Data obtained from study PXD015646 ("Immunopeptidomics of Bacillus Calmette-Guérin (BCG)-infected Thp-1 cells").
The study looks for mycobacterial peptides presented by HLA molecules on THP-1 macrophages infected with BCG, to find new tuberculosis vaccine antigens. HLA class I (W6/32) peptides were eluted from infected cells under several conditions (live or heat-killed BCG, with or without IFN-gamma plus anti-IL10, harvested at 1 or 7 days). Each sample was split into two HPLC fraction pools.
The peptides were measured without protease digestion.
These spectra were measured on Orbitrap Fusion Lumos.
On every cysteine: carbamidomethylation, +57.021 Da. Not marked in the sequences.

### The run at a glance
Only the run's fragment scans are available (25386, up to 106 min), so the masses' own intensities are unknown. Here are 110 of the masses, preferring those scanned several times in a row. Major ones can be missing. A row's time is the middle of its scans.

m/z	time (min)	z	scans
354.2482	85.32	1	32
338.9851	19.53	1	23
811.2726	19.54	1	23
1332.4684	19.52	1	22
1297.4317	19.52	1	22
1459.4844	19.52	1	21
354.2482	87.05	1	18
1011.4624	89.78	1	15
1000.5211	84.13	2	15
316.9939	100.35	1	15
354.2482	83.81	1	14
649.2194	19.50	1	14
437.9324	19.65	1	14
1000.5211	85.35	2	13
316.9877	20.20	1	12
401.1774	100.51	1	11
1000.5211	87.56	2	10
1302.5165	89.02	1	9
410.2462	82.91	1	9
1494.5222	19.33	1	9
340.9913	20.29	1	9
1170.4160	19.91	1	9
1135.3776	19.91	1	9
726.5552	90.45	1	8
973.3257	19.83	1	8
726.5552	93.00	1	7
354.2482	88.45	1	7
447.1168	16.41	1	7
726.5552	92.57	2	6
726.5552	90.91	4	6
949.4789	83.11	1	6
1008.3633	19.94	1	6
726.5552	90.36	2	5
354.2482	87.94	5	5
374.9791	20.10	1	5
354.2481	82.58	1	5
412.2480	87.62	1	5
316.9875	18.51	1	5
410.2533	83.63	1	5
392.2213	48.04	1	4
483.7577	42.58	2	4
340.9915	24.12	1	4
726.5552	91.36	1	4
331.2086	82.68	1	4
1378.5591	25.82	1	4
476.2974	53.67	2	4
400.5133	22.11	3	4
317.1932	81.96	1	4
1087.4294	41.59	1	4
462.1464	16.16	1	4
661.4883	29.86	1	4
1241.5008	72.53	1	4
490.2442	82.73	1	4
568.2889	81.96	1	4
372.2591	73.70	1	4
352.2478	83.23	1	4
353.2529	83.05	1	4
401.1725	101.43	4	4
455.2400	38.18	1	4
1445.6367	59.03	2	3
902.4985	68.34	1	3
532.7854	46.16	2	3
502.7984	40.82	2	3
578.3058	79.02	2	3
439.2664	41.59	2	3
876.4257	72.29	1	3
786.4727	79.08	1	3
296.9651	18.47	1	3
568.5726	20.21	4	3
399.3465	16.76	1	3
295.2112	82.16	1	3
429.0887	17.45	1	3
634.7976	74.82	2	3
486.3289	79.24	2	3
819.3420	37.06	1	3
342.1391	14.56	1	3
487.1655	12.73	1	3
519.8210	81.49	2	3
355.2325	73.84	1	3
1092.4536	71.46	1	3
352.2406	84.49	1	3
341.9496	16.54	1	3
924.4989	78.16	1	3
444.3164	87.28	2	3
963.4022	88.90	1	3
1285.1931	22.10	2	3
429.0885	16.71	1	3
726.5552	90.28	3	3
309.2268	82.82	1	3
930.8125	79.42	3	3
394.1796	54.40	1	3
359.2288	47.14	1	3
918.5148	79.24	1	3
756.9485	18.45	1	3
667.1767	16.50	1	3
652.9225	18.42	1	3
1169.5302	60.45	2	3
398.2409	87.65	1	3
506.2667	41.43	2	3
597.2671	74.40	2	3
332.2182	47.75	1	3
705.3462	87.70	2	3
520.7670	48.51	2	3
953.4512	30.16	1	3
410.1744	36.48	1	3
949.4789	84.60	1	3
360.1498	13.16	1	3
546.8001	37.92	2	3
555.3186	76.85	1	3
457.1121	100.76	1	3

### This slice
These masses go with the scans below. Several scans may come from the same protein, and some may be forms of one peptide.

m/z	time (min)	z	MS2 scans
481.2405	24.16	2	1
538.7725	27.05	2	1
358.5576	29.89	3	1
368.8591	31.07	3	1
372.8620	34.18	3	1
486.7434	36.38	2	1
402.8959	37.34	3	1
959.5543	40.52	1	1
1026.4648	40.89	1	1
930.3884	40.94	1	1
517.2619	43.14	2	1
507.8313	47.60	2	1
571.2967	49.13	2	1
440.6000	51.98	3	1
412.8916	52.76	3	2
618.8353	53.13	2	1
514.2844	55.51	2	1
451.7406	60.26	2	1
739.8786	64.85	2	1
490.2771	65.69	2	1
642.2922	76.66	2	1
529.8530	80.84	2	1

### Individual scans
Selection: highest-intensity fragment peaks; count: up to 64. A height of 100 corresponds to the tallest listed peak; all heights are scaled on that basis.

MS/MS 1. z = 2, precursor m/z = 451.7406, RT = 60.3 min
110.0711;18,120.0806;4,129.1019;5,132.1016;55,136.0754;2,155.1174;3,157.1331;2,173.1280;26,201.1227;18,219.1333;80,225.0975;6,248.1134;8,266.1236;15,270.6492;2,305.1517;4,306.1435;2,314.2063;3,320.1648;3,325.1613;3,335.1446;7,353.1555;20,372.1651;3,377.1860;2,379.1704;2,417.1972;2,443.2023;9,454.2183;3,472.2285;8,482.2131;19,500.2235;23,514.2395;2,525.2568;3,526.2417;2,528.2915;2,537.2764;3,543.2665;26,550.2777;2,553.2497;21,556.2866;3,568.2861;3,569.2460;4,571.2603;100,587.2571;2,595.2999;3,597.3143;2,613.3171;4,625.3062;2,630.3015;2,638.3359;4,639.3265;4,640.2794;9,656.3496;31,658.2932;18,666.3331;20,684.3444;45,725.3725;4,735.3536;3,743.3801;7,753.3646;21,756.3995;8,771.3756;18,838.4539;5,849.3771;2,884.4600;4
Candidate sequences: {"GAHSFALSL": "near certain, 99%"}
Source protein: Probable E3 ubiquitin-protein ligase HERC3 (HERC3, Q15034, Homo sapiens) (or a close relative)
Fragment annotation: b6 (571.2603); y2 (219.1333); y1 (132.1016); b7 (684.3444); a7 (656.3496); a6 (543.2665); b5 (500.2235); b8-H2O (753.3646); b6-H2O (553.2497); b4 (353.1555); b7-H2O (666.3331); b5-H2O (482.2131); b8 (771.3756); y2-H2O (201.1227); imm. H (110.0711); b3 (266.1236); int AHSF (443.2023); b3-H2O (248.1134); a5 (472.2285); y7-H2O (756.3995); a8 (743.3801); b4-H2O (335.1446); int HS (225.0975); imm. F (120.0806); a4 (325.1613); int HSF (372.1651); y3-H2O (314.2063); int SFA (306.1435); b8-H2O(2+) (377.1860)

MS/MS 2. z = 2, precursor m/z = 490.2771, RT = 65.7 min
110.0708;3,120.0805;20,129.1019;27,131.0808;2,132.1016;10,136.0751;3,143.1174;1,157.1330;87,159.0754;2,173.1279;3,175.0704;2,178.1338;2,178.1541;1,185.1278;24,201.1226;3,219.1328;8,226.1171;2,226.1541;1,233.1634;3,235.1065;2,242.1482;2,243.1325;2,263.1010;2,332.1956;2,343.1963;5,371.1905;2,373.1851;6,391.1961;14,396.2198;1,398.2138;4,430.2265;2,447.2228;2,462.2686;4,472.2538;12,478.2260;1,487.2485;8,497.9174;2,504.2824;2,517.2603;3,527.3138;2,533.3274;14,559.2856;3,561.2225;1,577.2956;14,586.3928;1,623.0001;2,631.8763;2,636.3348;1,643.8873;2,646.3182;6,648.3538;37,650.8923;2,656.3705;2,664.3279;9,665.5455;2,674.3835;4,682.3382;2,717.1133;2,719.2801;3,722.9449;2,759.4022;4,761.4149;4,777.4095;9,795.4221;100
Candidate sequences: {"ALFDKVSSL": "near certain, 99%"}
Source protein: Unconventional myosin-VIIa (MYO7A, Q13402, Homo sapiens)
Fragment annotation: y7 (795.4221); a2 (157.1330); y6 (648.3538); b2 (185.1278); imm. F (120.0805); int FDK (391.1961); y5 (533.3274); y1 (132.1016); y7-H2O (777.4095); y2 (219.1328); int DKV (343.1963); b6 (674.3835); y7(2+) (398.2138); b7 (761.4149); y2-H2O (201.1226); int FD (263.1010); int FD-CO (235.1065); int DKVS (430.2265); int SS (175.0704); b4 (447.2228); b3 (332.1956); int LFDK (504.2824); b6-H2O (656.3705)

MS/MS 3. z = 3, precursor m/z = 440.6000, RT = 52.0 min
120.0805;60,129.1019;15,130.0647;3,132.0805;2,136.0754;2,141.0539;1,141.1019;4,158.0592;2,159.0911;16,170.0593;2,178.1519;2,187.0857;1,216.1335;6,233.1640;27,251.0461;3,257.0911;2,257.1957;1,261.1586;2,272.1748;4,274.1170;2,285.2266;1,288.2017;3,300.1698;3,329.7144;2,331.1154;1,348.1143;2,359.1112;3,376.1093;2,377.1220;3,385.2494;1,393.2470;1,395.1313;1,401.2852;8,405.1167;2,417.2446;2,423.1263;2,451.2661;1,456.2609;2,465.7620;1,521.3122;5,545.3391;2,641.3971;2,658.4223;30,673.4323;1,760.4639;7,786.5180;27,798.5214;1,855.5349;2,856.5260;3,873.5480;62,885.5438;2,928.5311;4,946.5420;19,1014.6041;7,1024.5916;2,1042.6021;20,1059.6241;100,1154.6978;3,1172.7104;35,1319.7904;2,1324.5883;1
Candidate sequences: {"FLWSKKELRL": "near certain, 99%"}
Source protein: Diamine oxidase [copper-containing] (AOC1, P19801, Homo sapiens)
Fragment annotation: y8 (1059.6241); y7 (873.5480); imm. F (120.0805); y9 (1172.7104); y5 (658.4223); y6 (786.5180); a2 (233.1640); y8-NH3 (1042.6021); imm. W (159.0911); y3 (401.2852); int SK (216.1335); y8-H2O(2+) (521.3122); int LW-CO (272.1748); int LW (300.1698); y9-H2O (1154.6978); y2 (288.2017); y7-NH3 (856.5260); b2 (261.1586); y5-NH3 (641.3971); int WS (274.1170); y5(2+) (329.7144); y7-H2O (855.5349); int KK (257.1957); y6-NH3(2+) (385.2494)

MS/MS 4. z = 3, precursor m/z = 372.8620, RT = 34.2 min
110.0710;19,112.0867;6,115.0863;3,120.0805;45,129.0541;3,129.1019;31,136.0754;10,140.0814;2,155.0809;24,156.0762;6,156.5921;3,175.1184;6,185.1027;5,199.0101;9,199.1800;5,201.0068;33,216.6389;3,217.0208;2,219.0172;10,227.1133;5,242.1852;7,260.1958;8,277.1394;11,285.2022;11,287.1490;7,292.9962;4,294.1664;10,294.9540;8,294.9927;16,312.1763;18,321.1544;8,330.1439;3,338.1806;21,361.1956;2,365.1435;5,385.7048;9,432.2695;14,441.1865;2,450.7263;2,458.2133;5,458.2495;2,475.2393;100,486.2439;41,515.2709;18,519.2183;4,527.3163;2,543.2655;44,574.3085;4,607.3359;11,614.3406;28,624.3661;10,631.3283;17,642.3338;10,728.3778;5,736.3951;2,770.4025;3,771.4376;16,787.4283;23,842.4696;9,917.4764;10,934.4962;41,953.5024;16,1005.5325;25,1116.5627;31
Candidate sequences: {"PPPGHGVHRY": "very likely, 90%"}
Source protein: Conserved protein of uncharacterized function, TB18.6 (TB18, A0A045JPS4, Mycobacterium tuberculosis)
Fragment annotation: y3 (475.2393); b6 (543.2655); b5 (486.2439); parent (1116.5627); a7 (614.3406); y2 (338.1806); imm. H (110.0710); a6 (515.2709); y5 (631.3283); b9-H2O (917.4764); imm. Y (136.0754); b7 (642.3338); y2-NH3 (321.1544); imm. R-NH3 (112.0867); y3-NH3 (458.2133); y4 (574.3085); a5 (458.2495)

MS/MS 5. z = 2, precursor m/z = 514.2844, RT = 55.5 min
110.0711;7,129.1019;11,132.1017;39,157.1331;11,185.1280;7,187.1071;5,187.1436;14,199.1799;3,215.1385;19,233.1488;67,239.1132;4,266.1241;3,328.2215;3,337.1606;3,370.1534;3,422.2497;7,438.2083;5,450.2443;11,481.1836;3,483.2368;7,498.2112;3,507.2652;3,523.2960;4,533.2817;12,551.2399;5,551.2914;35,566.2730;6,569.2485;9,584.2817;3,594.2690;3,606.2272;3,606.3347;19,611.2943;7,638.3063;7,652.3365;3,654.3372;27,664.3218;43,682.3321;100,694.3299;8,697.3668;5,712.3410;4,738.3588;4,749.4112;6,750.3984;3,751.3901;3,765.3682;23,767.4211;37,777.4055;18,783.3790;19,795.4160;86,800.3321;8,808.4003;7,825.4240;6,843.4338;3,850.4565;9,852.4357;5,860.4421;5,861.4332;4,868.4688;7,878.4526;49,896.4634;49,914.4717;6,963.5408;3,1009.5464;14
Candidate sequences: {"LAQHTMLTL": "near certain, 99%"}
Source protein: V-type proton ATPase 116 kDa subunit a 3 (TCIRG1, Q13488, Homo sapiens)
Fragment annotation: b6 (682.3321); b7 (795.4160); y2 (233.1488); b8-H2O (878.4526); b8 (896.4634); b6-H2O (664.3218); y1 (132.1017); a7 (767.4211); b5 (551.2914); a6 (654.3372); y2-H2O (215.1385); b7-H2O (777.4055); b5-H2O (533.2817); a2 (157.1331); b4 (450.2443); a8 (868.4688); b2 (185.1280); int HTML (483.2368); imm. H (110.0711); a4 (422.2497); y8 (914.4717); y7-H2O (825.4240); int AQHT (438.2083); y6-H2O (697.3668); int HT (239.1132); a5 (523.2960); y7 (843.4338); int QH (266.1241); y3-H2O (328.2215); int HTM (370.1534); int AQH (337.1606); int QHTM (498.2112)

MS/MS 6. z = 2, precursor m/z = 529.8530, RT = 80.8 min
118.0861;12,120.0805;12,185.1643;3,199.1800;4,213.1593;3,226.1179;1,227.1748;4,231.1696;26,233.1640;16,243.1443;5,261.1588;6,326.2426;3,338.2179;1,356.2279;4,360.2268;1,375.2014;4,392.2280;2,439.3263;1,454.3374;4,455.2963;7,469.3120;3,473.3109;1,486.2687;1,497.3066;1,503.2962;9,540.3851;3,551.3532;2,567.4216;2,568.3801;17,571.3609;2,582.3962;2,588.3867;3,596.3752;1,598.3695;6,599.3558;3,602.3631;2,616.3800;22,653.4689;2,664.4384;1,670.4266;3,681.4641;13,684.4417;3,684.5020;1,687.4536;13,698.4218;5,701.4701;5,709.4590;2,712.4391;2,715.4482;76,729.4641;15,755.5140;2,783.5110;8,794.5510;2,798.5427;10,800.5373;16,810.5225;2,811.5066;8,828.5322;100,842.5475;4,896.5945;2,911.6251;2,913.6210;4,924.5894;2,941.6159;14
Candidate sequences: {"FLNKLVILV": "near certain, 99%"}
Source protein: Phosphatidylinositol 3,4,5-trisphosphate 5-phosphatase 1 (INPP5D, Q92835, Homo sapiens)
Fragment annotation: b7 (828.5322); b6 (715.4482); y2 (231.1696); b5 (616.3800); a7 (800.5373); a2 (233.1640); b8 (941.6159); a6 (687.4536); imm. F (120.0805); y1 (118.0861); y7 (798.5427); b4 (503.2962); b7-NH3 (811.5066); int NKLV (455.2963); b2 (261.1588); b5-H2O (598.3695); b4-H2O(2+) (243.1443); b6-NH3 (698.4218); int KLVI (454.3374); int LNK (356.2279); int IL (227.1748); int IL-CO (199.1800); b3 (375.2014); a8 (913.6210); a5 (588.3867); int LNKL (469.3120); y3-H2O (326.2426); b5-NH3 (599.3558); y2-H2O (213.1593); y8 (911.6251); b8-NH3 (924.5894); b7-H2O (810.5225); b4-NH3 (486.2687); int LVIL (439.3263); y6 (684.5020)

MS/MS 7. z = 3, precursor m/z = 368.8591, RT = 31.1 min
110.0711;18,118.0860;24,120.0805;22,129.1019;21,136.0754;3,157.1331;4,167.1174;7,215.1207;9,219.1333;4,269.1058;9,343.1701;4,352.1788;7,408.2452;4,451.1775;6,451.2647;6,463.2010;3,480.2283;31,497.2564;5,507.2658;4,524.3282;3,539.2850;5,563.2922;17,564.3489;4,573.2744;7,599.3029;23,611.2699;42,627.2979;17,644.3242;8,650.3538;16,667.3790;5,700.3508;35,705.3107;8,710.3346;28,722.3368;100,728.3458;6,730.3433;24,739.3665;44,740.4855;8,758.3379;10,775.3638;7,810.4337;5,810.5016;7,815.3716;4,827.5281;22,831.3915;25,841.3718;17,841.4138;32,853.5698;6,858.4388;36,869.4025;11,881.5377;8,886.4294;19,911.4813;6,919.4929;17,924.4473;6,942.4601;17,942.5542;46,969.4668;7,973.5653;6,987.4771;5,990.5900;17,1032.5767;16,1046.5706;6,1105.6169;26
Candidate sequences: {"KMHARDFTV": "very likely, 90%"}
Source protein: Eukaryotic initiation factor 4A-I (EIF4A1, P60842, Homo sapiens) (or a close relative)
Fragment annotation: b6-NH3 (722.3368); b6 (739.3665); a7 (858.4388); y8-NH3(2+) (480.2283); y1 (118.0860); imm. F (120.0805); b7 (886.4294); imm. H (110.0711); b7-NH3 (869.4025); b8-H2O (969.4668); b8 (987.4771); int ARD (343.1701); y2 (219.1333)

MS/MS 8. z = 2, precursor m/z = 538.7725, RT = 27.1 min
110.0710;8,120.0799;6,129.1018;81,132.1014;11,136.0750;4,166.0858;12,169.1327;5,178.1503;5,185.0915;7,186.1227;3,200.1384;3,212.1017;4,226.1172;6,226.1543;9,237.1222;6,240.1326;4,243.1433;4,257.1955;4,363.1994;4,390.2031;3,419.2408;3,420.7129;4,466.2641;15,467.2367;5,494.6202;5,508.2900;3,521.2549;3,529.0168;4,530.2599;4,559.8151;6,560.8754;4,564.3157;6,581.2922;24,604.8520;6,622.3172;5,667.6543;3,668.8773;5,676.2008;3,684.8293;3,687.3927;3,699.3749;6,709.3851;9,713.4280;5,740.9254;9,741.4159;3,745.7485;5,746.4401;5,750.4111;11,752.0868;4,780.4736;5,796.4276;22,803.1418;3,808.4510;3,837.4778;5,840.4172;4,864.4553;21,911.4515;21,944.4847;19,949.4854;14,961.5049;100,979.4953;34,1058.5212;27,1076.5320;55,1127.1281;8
Candidate sequences: {"DPNKEKQAF": "near certain, 99%"}
Source protein: Tyrosine-protein kinase RYK (RYK, P34925, Homo sapiens)
Fragment annotation: y8 (961.5049); parent (1076.5320); b8 (911.4515); y7 (864.4553); y8-NH3 (944.4847); y1 (166.0858); y6 (750.4111); a2 (185.0915); y2 (237.1222); imm. F (120.0799); y5 (622.3172); b7 (840.4172); b7(2+) (420.7129); parent-NH3(2+) (530.2599)

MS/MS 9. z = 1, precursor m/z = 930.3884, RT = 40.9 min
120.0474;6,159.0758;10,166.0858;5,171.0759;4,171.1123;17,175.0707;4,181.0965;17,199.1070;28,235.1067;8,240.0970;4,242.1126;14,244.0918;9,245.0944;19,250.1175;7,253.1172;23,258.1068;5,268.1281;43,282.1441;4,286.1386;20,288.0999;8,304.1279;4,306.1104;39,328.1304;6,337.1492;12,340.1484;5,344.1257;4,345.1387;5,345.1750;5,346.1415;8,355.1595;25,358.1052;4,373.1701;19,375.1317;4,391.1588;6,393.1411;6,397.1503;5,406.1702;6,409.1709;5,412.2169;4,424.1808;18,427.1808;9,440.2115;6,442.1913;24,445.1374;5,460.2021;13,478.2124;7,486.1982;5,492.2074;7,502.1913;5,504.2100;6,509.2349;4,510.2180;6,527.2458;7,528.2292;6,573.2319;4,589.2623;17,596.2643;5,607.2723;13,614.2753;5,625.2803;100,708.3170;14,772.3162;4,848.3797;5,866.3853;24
Candidate sequences: {"SAM[Oxidation]PTSSSF": "near certain, 99%"}
Source protein: Centrosomal protein of 170 kDa (CEP170, Q5SW79, Homo sapiens)
Fragment annotation: y6 (625.2803); int PTS-H2O (268.1281); b3 (306.1104); parent-CH4SO (866.3853); y2 (253.1172); int PTS (286.1386); int PTSS (373.1701); b3-CH4SO (242.1126); y7-CH4SO (708.3170); int PTSSS (460.2021); y6-H2O (607.2723); b2 (159.0758); y4 (427.1808); int M[Oxidation]PT (346.1415); y2-H2O (235.1067); b6-CH4SO (527.2458); y5 (528.2292); int M[Oxidation]PT-H2O (328.1304); y5-H2O (510.2180); b5 (504.2100); b5-CH4SO (440.2115); y3 (340.1484); y4-H2O (409.1709); y1 (166.0858); b5-H2O (486.1982); b7-CH4SO (614.2753); b6-H2O (573.2319); y7 (772.3162)

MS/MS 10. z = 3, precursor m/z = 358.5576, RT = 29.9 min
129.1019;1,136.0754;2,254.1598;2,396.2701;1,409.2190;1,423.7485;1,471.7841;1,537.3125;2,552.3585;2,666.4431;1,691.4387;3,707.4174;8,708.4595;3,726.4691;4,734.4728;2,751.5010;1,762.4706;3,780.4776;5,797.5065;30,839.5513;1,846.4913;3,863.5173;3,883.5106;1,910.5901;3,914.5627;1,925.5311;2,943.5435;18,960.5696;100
Candidate sequences: {"LPRGLKRAY": "near certain, 99%"}
Source protein: F-box/LRR-repeat protein 6 (FBXL6, Q8N531, Homo sapiens)
Fragment annotation: y8 (960.5696); y8-NH3 (943.5435); y6 (707.4174); int PRGLKR (708.4595); y7 (863.5173); y7-NH3 (846.4913); imm. Y (136.0754); y4 (537.3125); int PR (254.1598); int PRGLK (552.3585); y7-NH3(2+) (423.7485); y3 (409.2190)

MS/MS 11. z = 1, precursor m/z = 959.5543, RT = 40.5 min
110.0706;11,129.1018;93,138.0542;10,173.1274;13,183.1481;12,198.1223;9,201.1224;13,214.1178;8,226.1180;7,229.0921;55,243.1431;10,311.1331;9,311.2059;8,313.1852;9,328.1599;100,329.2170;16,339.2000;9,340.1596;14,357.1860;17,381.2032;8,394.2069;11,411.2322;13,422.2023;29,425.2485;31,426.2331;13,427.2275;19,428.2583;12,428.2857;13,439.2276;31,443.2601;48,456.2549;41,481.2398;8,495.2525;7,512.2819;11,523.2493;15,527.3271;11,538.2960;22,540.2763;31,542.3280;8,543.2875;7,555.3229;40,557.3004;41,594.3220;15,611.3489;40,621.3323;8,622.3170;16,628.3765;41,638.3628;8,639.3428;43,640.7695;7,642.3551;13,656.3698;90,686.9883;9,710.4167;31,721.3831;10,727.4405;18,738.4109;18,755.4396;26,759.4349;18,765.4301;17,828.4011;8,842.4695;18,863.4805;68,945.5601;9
Candidate sequences: {"SLKNNVVSV": "near certain, 99%"}
Source protein: Transforming growth factor-beta-induced protein ig-h3 (TGFBI, Q15582, Homo sapiens)
Fragment annotation: int NNV (328.1599); b6 (656.3698); b4 (443.2601); b6-NH3 (639.3428); int KNNV (456.2549); a6 (628.3765); b5 (557.3004); b5-NH3 (540.2763); b4-H2O (425.2485); b7 (755.4396); int NNVV (427.2275); b8 (842.4695); b7-NH3 (738.4109); y7 (759.4349); a7 (727.4405); int KNN (357.1860); b3 (329.2170); a2 (173.1274); b4-NH3 (426.2331); b2 (201.1224); int NVV (313.1852); b6-H2O (638.3628)

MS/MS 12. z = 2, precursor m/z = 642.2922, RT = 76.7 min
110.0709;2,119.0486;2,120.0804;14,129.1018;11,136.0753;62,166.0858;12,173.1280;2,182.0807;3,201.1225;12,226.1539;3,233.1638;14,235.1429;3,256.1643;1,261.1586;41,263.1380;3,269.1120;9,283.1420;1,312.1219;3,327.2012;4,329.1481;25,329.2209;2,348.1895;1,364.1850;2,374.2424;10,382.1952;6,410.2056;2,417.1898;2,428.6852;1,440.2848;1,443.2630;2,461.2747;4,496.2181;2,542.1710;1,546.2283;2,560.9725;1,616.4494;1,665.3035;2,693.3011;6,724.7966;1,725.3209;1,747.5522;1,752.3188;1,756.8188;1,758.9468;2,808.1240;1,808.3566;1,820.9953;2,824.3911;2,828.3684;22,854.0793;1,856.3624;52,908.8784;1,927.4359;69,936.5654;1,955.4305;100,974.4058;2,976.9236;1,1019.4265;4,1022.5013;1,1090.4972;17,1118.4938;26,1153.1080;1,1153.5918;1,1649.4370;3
Candidate sequences: {"MEREFYVYF": "near certain, 99%"}
Source protein: HAUS augmin-like complex subunit 3 (HAUS3, Q68CZ6, Homo sapiens)
Fragment annotation: b7 (955.4305); a7 (927.4359); imm. Y (136.0753); b6 (856.3624); b8 (1118.4938); y2 (329.1481); a6 (828.3684); a8 (1090.4972); imm. F (120.0804); y1 (166.0858); b5 (693.3011); int YV-CO (235.1429); int YV (263.1380); y3-H2O (410.2056); a5 (665.3035); b3 (417.1898); b4 (546.2283); b6(2+) (428.6852)

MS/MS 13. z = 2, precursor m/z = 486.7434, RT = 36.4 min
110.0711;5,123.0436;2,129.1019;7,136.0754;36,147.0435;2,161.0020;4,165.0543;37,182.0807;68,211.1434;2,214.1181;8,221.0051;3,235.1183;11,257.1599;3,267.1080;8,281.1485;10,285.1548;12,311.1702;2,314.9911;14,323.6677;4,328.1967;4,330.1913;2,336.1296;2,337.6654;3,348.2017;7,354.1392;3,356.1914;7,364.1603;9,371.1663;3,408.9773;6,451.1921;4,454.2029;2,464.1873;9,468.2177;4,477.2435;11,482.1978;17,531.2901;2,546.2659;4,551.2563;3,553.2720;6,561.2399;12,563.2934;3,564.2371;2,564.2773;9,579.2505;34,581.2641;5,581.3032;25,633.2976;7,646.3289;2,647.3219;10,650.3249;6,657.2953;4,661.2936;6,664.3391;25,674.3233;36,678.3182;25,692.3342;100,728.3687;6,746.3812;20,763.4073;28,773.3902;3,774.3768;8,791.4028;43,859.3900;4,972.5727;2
Candidate sequences: {"IPHESQVY": "near certain, 98%"}
Source protein: Syntaxin-binding protein 3 (STXBP3, O00186, Homo sapiens)
Fragment annotation: b6 (692.3342); y1 (182.0807); b7 (791.4028); b6-H2O (674.3233); imm. Y (136.0754); int PHESQ (579.2505); a7 (763.4073); a6 (664.3391); int PHESQV (678.3182); int HESQ (482.1978); b4 (477.2435); int PH (235.1183); y2 (281.1485); b5 (564.2773); int PHE (364.1603); int HE (267.1080); b7-NH3 (774.3768); b3 (348.2017); imm. H (110.0711); y7 (859.3900); int PHES (451.1921); b5-H2O (546.2659); b7-H2O (773.3902); int HES (354.1392); b6-H2O(2+) (337.6654); b3-H2O (330.1913); int HES-H2O (336.1296); b2 (211.1434)

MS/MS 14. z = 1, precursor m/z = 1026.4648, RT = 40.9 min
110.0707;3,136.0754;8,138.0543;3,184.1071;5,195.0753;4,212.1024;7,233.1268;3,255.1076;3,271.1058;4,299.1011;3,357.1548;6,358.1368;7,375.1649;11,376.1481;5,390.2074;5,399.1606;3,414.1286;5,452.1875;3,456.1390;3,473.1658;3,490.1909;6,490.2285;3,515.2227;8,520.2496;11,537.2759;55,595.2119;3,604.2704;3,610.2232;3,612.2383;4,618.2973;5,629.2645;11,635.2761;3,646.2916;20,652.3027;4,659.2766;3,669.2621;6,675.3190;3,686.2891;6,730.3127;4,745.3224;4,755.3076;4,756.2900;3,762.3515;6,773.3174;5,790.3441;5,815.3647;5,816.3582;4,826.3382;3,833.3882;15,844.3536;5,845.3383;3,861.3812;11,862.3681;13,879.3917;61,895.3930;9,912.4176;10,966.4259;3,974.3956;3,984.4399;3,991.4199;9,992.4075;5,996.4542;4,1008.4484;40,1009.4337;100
Candidate sequences: {"NPYDRGSAF": "near certain, 99%"}
Source protein: ATP-dependent RNA helicase DDX1 (DDX1, Q92499, Homo sapiens)
Fragment annotation: parent-NH3 (1009.4337); y5 (537.2759); parent-H2O (1008.4484); b5 (646.2916); a8 (833.3882); y5-NH3 (520.2496); b3 (375.1649); b8 (861.3812); b5-NH3 (629.2645); y8 (912.4176); y8-NH3 (895.3930); imm. Y (136.0754); b2 (212.1024); a7 (762.3515); b6-NH3 (686.2891); b4 (490.1909); b7-NH3 (773.3174); y7 (815.3647); a5 (618.2973); a2 (184.1071); int PYD (376.1481); b7 (790.3441); b8-NH3 (844.3536); y6 (652.3027); y6-NH3 (635.2761); b4-NH3 (473.1658)

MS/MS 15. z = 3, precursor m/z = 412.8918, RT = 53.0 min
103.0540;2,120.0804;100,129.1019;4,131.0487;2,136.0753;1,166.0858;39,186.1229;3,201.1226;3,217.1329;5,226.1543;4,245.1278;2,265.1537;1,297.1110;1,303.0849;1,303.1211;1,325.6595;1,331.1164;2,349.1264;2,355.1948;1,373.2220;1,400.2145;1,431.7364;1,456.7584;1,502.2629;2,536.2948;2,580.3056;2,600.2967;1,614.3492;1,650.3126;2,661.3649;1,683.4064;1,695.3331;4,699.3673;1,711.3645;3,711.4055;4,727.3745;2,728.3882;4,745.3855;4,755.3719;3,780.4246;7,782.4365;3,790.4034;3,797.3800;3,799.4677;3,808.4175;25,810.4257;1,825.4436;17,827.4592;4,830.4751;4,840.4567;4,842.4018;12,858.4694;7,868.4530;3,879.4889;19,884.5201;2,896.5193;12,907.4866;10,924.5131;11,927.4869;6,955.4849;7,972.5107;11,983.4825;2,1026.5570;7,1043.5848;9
Candidate sequences: {"FPKEKDLNVF": "near certain, 99%"}
Source protein: Cysteine/serine-rich nuclear protein 2 (CSRNP2, Q9H175, Homo sapiens)
Fragment annotation: imm. F (120.0804); y1 (166.0858); b8 (972.5107); b8-NH3 (955.4849); b7 (858.4694); a2 (217.1329); int PK (226.1543); int PKEKDL (711.4055); a7 (830.4751); b7-H2O (840.4567); b6 (745.3855); b2 (245.1278); b6-H2O (727.3745); b4 (502.2629); b9(2+) (536.2948); y2 (265.1537); b3 (373.2220); int PKE (355.1948)

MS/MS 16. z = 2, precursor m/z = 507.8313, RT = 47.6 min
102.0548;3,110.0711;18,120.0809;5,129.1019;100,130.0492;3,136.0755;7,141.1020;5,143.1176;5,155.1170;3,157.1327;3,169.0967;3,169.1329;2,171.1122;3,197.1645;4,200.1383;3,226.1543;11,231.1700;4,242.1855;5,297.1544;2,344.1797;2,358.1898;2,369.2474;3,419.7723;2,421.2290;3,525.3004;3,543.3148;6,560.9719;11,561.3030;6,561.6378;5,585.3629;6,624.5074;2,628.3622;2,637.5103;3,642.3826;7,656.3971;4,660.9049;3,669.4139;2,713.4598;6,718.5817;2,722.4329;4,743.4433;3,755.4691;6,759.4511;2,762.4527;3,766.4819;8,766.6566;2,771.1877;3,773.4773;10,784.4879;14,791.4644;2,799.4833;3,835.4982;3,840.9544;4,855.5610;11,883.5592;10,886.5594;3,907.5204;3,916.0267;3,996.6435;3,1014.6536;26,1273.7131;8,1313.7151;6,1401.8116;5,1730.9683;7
Candidate sequences: {"KLTELKAVL": "near certain, 99%"}
Source protein: Inositol hexakisphosphate kinase 2 (IP6K2, Q9UHH9, Homo sapiens)
Fragment annotation: parent (1014.6536); b7 (784.4879); a8 (855.5610); y7 (773.4773); b8 (883.5592); b7-H2O (766.4819); b5 (585.3629); y7-H2O (755.4691); b6 (713.4598); b2 (242.1855); y2 (231.1700); imm. E (102.0548); y8 (886.5594)

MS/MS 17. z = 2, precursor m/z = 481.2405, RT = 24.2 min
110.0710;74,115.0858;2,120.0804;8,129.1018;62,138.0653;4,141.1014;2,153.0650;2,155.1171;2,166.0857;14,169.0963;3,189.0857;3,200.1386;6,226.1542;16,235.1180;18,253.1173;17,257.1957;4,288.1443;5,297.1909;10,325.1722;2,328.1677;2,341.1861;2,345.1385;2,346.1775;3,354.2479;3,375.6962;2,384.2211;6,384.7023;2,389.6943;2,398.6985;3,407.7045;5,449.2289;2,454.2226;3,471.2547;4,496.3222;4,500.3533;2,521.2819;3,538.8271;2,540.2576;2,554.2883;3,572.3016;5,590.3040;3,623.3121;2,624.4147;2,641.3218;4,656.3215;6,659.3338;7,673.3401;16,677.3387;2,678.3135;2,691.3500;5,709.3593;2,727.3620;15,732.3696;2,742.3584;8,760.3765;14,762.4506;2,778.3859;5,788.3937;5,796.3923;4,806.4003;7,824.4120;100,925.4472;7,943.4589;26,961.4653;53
Candidate sequences: {"HPAKSSTSF": "near certain, 99%"}
Source protein: Tyrosine-protein phosphatase non-receptor type 22 (PTPN22, Q9Y2R2, Homo sapiens)
Fragment annotation: y8 (824.4120); imm. H (110.0710); parent (961.4653); b2 (235.1180); y2 (253.1173); y7 (727.3620); y1 (166.0857); int PAK (297.1909); imm. F (120.0804); y8-H2O (806.4003); int PAKS (384.2211); int AK (200.1386); y6 (656.3215); int PAKSST (572.3016); b3-H2O (288.1443); b8-H2O (778.3859); b7-H2O (691.3500); int PAKSS (471.2547); b8 (796.3923); b6-H2O (590.3040); b8(2+) (398.6985); b7-H2O(2+) (346.1775); int ST (189.0857); b5 (521.2819); int PA (169.0963); b7 (709.3593); int PA-CO (141.1014); b8-H2O(2+) (389.6943)

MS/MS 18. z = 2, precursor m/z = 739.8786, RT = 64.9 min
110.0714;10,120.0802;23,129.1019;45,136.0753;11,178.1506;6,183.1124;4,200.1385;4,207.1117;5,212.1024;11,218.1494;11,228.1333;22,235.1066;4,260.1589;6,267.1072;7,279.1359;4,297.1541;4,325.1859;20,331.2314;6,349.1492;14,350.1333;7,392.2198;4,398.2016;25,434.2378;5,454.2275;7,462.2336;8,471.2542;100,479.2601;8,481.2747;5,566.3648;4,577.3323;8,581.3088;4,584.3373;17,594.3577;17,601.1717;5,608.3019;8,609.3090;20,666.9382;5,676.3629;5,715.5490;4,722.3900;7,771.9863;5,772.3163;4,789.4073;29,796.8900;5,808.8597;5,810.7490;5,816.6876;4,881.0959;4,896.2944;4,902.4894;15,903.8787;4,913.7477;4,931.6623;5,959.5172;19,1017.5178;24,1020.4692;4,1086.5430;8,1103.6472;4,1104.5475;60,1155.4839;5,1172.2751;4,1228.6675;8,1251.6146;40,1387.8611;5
Candidate sequences: {"AGVFSDLSNQELKA": "near certain, 99%"}
Source protein: Diamine oxidase [copper-containing] (AOC1, P19801, Homo sapiens)
Fragment annotation: y10 (1104.5475); y11 (1251.6146); y7 (789.4073); y9 (1017.5178); imm. F (120.0802); b3 (228.1333); y8 (902.4894); y2 (218.1494); y10-H2O (1086.5430); b5 (462.2336); int FSD (350.1333); y3 (331.2314); a5 (434.2378); a3 (200.1385)

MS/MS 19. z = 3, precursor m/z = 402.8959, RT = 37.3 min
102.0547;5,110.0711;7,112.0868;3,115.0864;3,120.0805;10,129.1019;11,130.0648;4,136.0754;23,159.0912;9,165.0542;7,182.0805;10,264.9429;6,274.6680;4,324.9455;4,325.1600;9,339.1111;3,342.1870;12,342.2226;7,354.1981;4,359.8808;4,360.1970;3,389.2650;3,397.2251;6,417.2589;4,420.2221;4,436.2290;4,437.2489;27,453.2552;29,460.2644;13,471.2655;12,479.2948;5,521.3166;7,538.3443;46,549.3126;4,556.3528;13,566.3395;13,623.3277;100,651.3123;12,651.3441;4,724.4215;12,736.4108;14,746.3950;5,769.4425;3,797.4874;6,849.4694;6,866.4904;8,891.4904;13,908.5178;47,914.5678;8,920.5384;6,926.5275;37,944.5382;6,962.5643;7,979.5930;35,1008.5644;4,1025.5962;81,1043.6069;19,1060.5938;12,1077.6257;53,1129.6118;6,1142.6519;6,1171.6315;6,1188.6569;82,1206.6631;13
Candidate sequences: {"EGRKLWRVY": "near certain, 99%"}
Source protein: Ribosomal oxygenase 1 (RIOX1, Q9H6W3, Homo sapiens)
Fragment annotation: y4 (623.3277); b8 (1025.5962); y8 (1077.6257); b7-H2O (908.5178); b7 (926.5275); b4-H2O (453.2552); y3 (437.2489); imm. Y (136.0754); y5 (736.4108); b5-H2O (566.3395); parent (1206.6631); y8-NH3 (1060.5938); b4 (471.2655); y1 (182.0805); b3-H2O (325.1600); imm. W (159.0912); int GRK (342.2226); a1 (102.0547); b8-NH3 (1008.5644); y8(3+) (359.8808); y3-NH3 (420.2221); imm. R-NH3 (112.0868); y5-NH3(2+) (360.1970)

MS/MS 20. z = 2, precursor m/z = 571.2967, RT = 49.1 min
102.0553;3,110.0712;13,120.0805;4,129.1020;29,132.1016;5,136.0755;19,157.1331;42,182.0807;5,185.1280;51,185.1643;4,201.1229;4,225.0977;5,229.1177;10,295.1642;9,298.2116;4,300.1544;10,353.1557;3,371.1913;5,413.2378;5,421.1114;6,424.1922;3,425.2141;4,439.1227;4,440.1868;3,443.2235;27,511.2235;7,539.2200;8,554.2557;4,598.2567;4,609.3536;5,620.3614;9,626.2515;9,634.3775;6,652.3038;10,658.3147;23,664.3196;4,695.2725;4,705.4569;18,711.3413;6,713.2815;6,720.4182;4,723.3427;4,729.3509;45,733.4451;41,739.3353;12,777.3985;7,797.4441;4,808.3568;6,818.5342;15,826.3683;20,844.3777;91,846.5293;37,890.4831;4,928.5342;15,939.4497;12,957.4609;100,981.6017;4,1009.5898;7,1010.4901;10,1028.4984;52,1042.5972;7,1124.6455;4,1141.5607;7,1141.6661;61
Candidate sequences: {"LALDASQHSSL": "near certain, 99%"}
Source protein: Thioredoxin domain-containing protein 15 (TXNDC15, Q96J42, Homo sapiens)
Fragment annotation: y9 (957.4609); y8 (844.3777); y10 (1028.4984); b2 (185.1280); y7 (729.3509); a2 (157.1331); y4 (443.2235); y6 (658.3147); y8-H2O (826.3683); imm. H (110.0712); y9-H2O (939.4497); int LD (229.1177); int ALD (300.1544); b10 (1010.4901); y7-H2O (711.3413); int ALDA (371.1913); b4 (413.2378); int HS (225.0977); y1 (132.1016); y4-H2O (425.2141); y2-H2O (201.1229); y5-NH3 (554.2557); b3 (298.2116); int ASQH (424.1922); int SQHS (440.1868); int SQH (353.1557)
Looks chimeric with: VLHRNLIYL (2+, m/z 570.85): y2 (295.1642); b5 (620.3614); b6 (733.4451); b7 (846.5293); y7 (928.5342); b8 (1009.5898)

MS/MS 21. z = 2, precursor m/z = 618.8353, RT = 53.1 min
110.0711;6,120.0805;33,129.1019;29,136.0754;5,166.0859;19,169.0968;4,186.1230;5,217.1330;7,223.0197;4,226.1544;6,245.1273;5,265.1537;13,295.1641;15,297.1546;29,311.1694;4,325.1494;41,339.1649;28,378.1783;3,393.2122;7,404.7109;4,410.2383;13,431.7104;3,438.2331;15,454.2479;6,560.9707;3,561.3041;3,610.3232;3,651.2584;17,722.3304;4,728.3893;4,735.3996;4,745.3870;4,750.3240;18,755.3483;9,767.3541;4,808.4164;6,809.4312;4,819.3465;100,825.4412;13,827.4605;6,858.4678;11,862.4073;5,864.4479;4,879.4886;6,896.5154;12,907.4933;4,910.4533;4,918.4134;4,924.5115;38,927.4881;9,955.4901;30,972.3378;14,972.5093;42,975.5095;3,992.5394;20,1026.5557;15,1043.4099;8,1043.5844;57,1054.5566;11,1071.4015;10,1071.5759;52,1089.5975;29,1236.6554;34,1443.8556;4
The same neutral mass as scan 15, in a different charge state and at about the same time. The peaks in common include that scan's b2, b6, b7, b8, y1 and y2.
Candidate sequences: {"FPKEKDLNVF": "near certain, 99%"}
Source protein: Cysteine/serine-rich nuclear protein 2 (CSRNP2, Q9H175, Homo sapiens)
Fragment annotation: a9 (1043.5844); b9 (1071.5759); b8 (972.5093); parent (1236.6554); imm. F (120.0805); b8-NH3 (955.4901); y9 (1089.5975); y8 (992.5394); y1 (166.0859); y2 (265.1537); b7 (858.4678); b9-NH3 (1054.5566); a2 (217.1330); b2 (245.1273); y7 (864.4479); y6 (735.3996); b6 (745.3870); parent-NH3(2+) (610.3232); y8-NH3 (975.5095)

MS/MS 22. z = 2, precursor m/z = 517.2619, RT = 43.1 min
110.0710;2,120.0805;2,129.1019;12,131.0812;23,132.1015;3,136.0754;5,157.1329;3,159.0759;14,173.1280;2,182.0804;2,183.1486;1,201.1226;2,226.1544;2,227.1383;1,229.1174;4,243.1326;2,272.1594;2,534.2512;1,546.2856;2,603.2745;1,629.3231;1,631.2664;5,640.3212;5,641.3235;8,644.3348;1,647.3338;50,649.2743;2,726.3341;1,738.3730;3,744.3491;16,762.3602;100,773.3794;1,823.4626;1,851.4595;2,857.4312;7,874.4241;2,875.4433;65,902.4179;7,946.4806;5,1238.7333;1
Candidate sequences: {"SAIDTREEL": "near certain, 99%"}
Source protein: Centrosomal protein of 170 kDa (CEP170, Q5SW79, Homo sapiens)
Fragment annotation: y6 (762.3602); y7 (875.4433); y5 (647.3338); a2 (131.0812); y6-H2O (744.3491); b2 (159.0759); y7-H2O (857.4312); b8 (902.4179); y8 (946.4806); int ID (229.1174); y1 (132.1015); y4 (546.2856); int ID-CO (201.1226); a8 (874.4241); b3 (272.1594); y2-H2O (243.1326); y5-H2O (629.3231); b6 (644.3348); b7 (773.3794)

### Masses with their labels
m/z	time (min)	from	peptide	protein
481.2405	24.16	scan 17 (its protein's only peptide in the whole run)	HPAKSSTSF	PTPN22 (rests on one peptide)
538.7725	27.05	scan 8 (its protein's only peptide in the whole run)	DPNKEKQAF	RYK (rests on one peptide)
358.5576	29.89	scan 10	LPRGLKRAY	FBXL6
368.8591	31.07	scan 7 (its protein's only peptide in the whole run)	KMHARDFTV	EIF4A1 (or a close relative) (rests on one peptide)
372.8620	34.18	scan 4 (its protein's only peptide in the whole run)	PPPGHGVHRY	TB18 (rests on one peptide)
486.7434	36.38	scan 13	IPHESQVY	STXBP3
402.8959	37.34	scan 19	EGRKLWRVY	RIOX1
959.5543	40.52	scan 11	SLKNNVVSV	TGFBI
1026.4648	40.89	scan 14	NPYDRGSAF	DDX1
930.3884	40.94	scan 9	SAM[Oxidation]PTSSSF	CEP170
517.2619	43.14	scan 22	SAIDTREEL	CEP170
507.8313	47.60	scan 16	KLTELKAVL	IP6K2
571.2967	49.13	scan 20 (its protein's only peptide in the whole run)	LALDASQHSSL	TXNDC15 (rests on one peptide)
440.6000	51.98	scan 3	FLWSKKELRL	AOC1
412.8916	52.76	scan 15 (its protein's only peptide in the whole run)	FPKEKDLNVF	CSRNP2 (rests on one peptide)
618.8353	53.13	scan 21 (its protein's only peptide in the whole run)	FPKEKDLNVF	CSRNP2 (rests on one peptide)
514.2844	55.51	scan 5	LAQHTMLTL	TCIRG1
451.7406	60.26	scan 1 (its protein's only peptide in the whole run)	GAHSFALSL	HERC3 (or a close relative) (rests on one peptide)
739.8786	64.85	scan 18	AGVFSDLSNQELKA	AOC1
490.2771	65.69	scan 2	ALFDKVSSL	MYO7A
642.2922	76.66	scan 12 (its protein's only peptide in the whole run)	MEREFYVYF	HAUS3 (rests on one peptide)
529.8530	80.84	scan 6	FLNKLVILV	INPP5D

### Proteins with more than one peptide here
- Scans 3 and 18: 2 peptides of Diamine oxidase [copper-containing] (AOC1, P19801, Homo sapiens). These scans cover residues 30-43 and 47-56 of its 751 residues.
- Scans 9 and 22: 2 peptides of Centrosomal protein of 170 kDa (CEP170, Q5SW79, Homo sapiens). These scans cover residues 1273-1281 and 1346-1354 of its 1584 residues.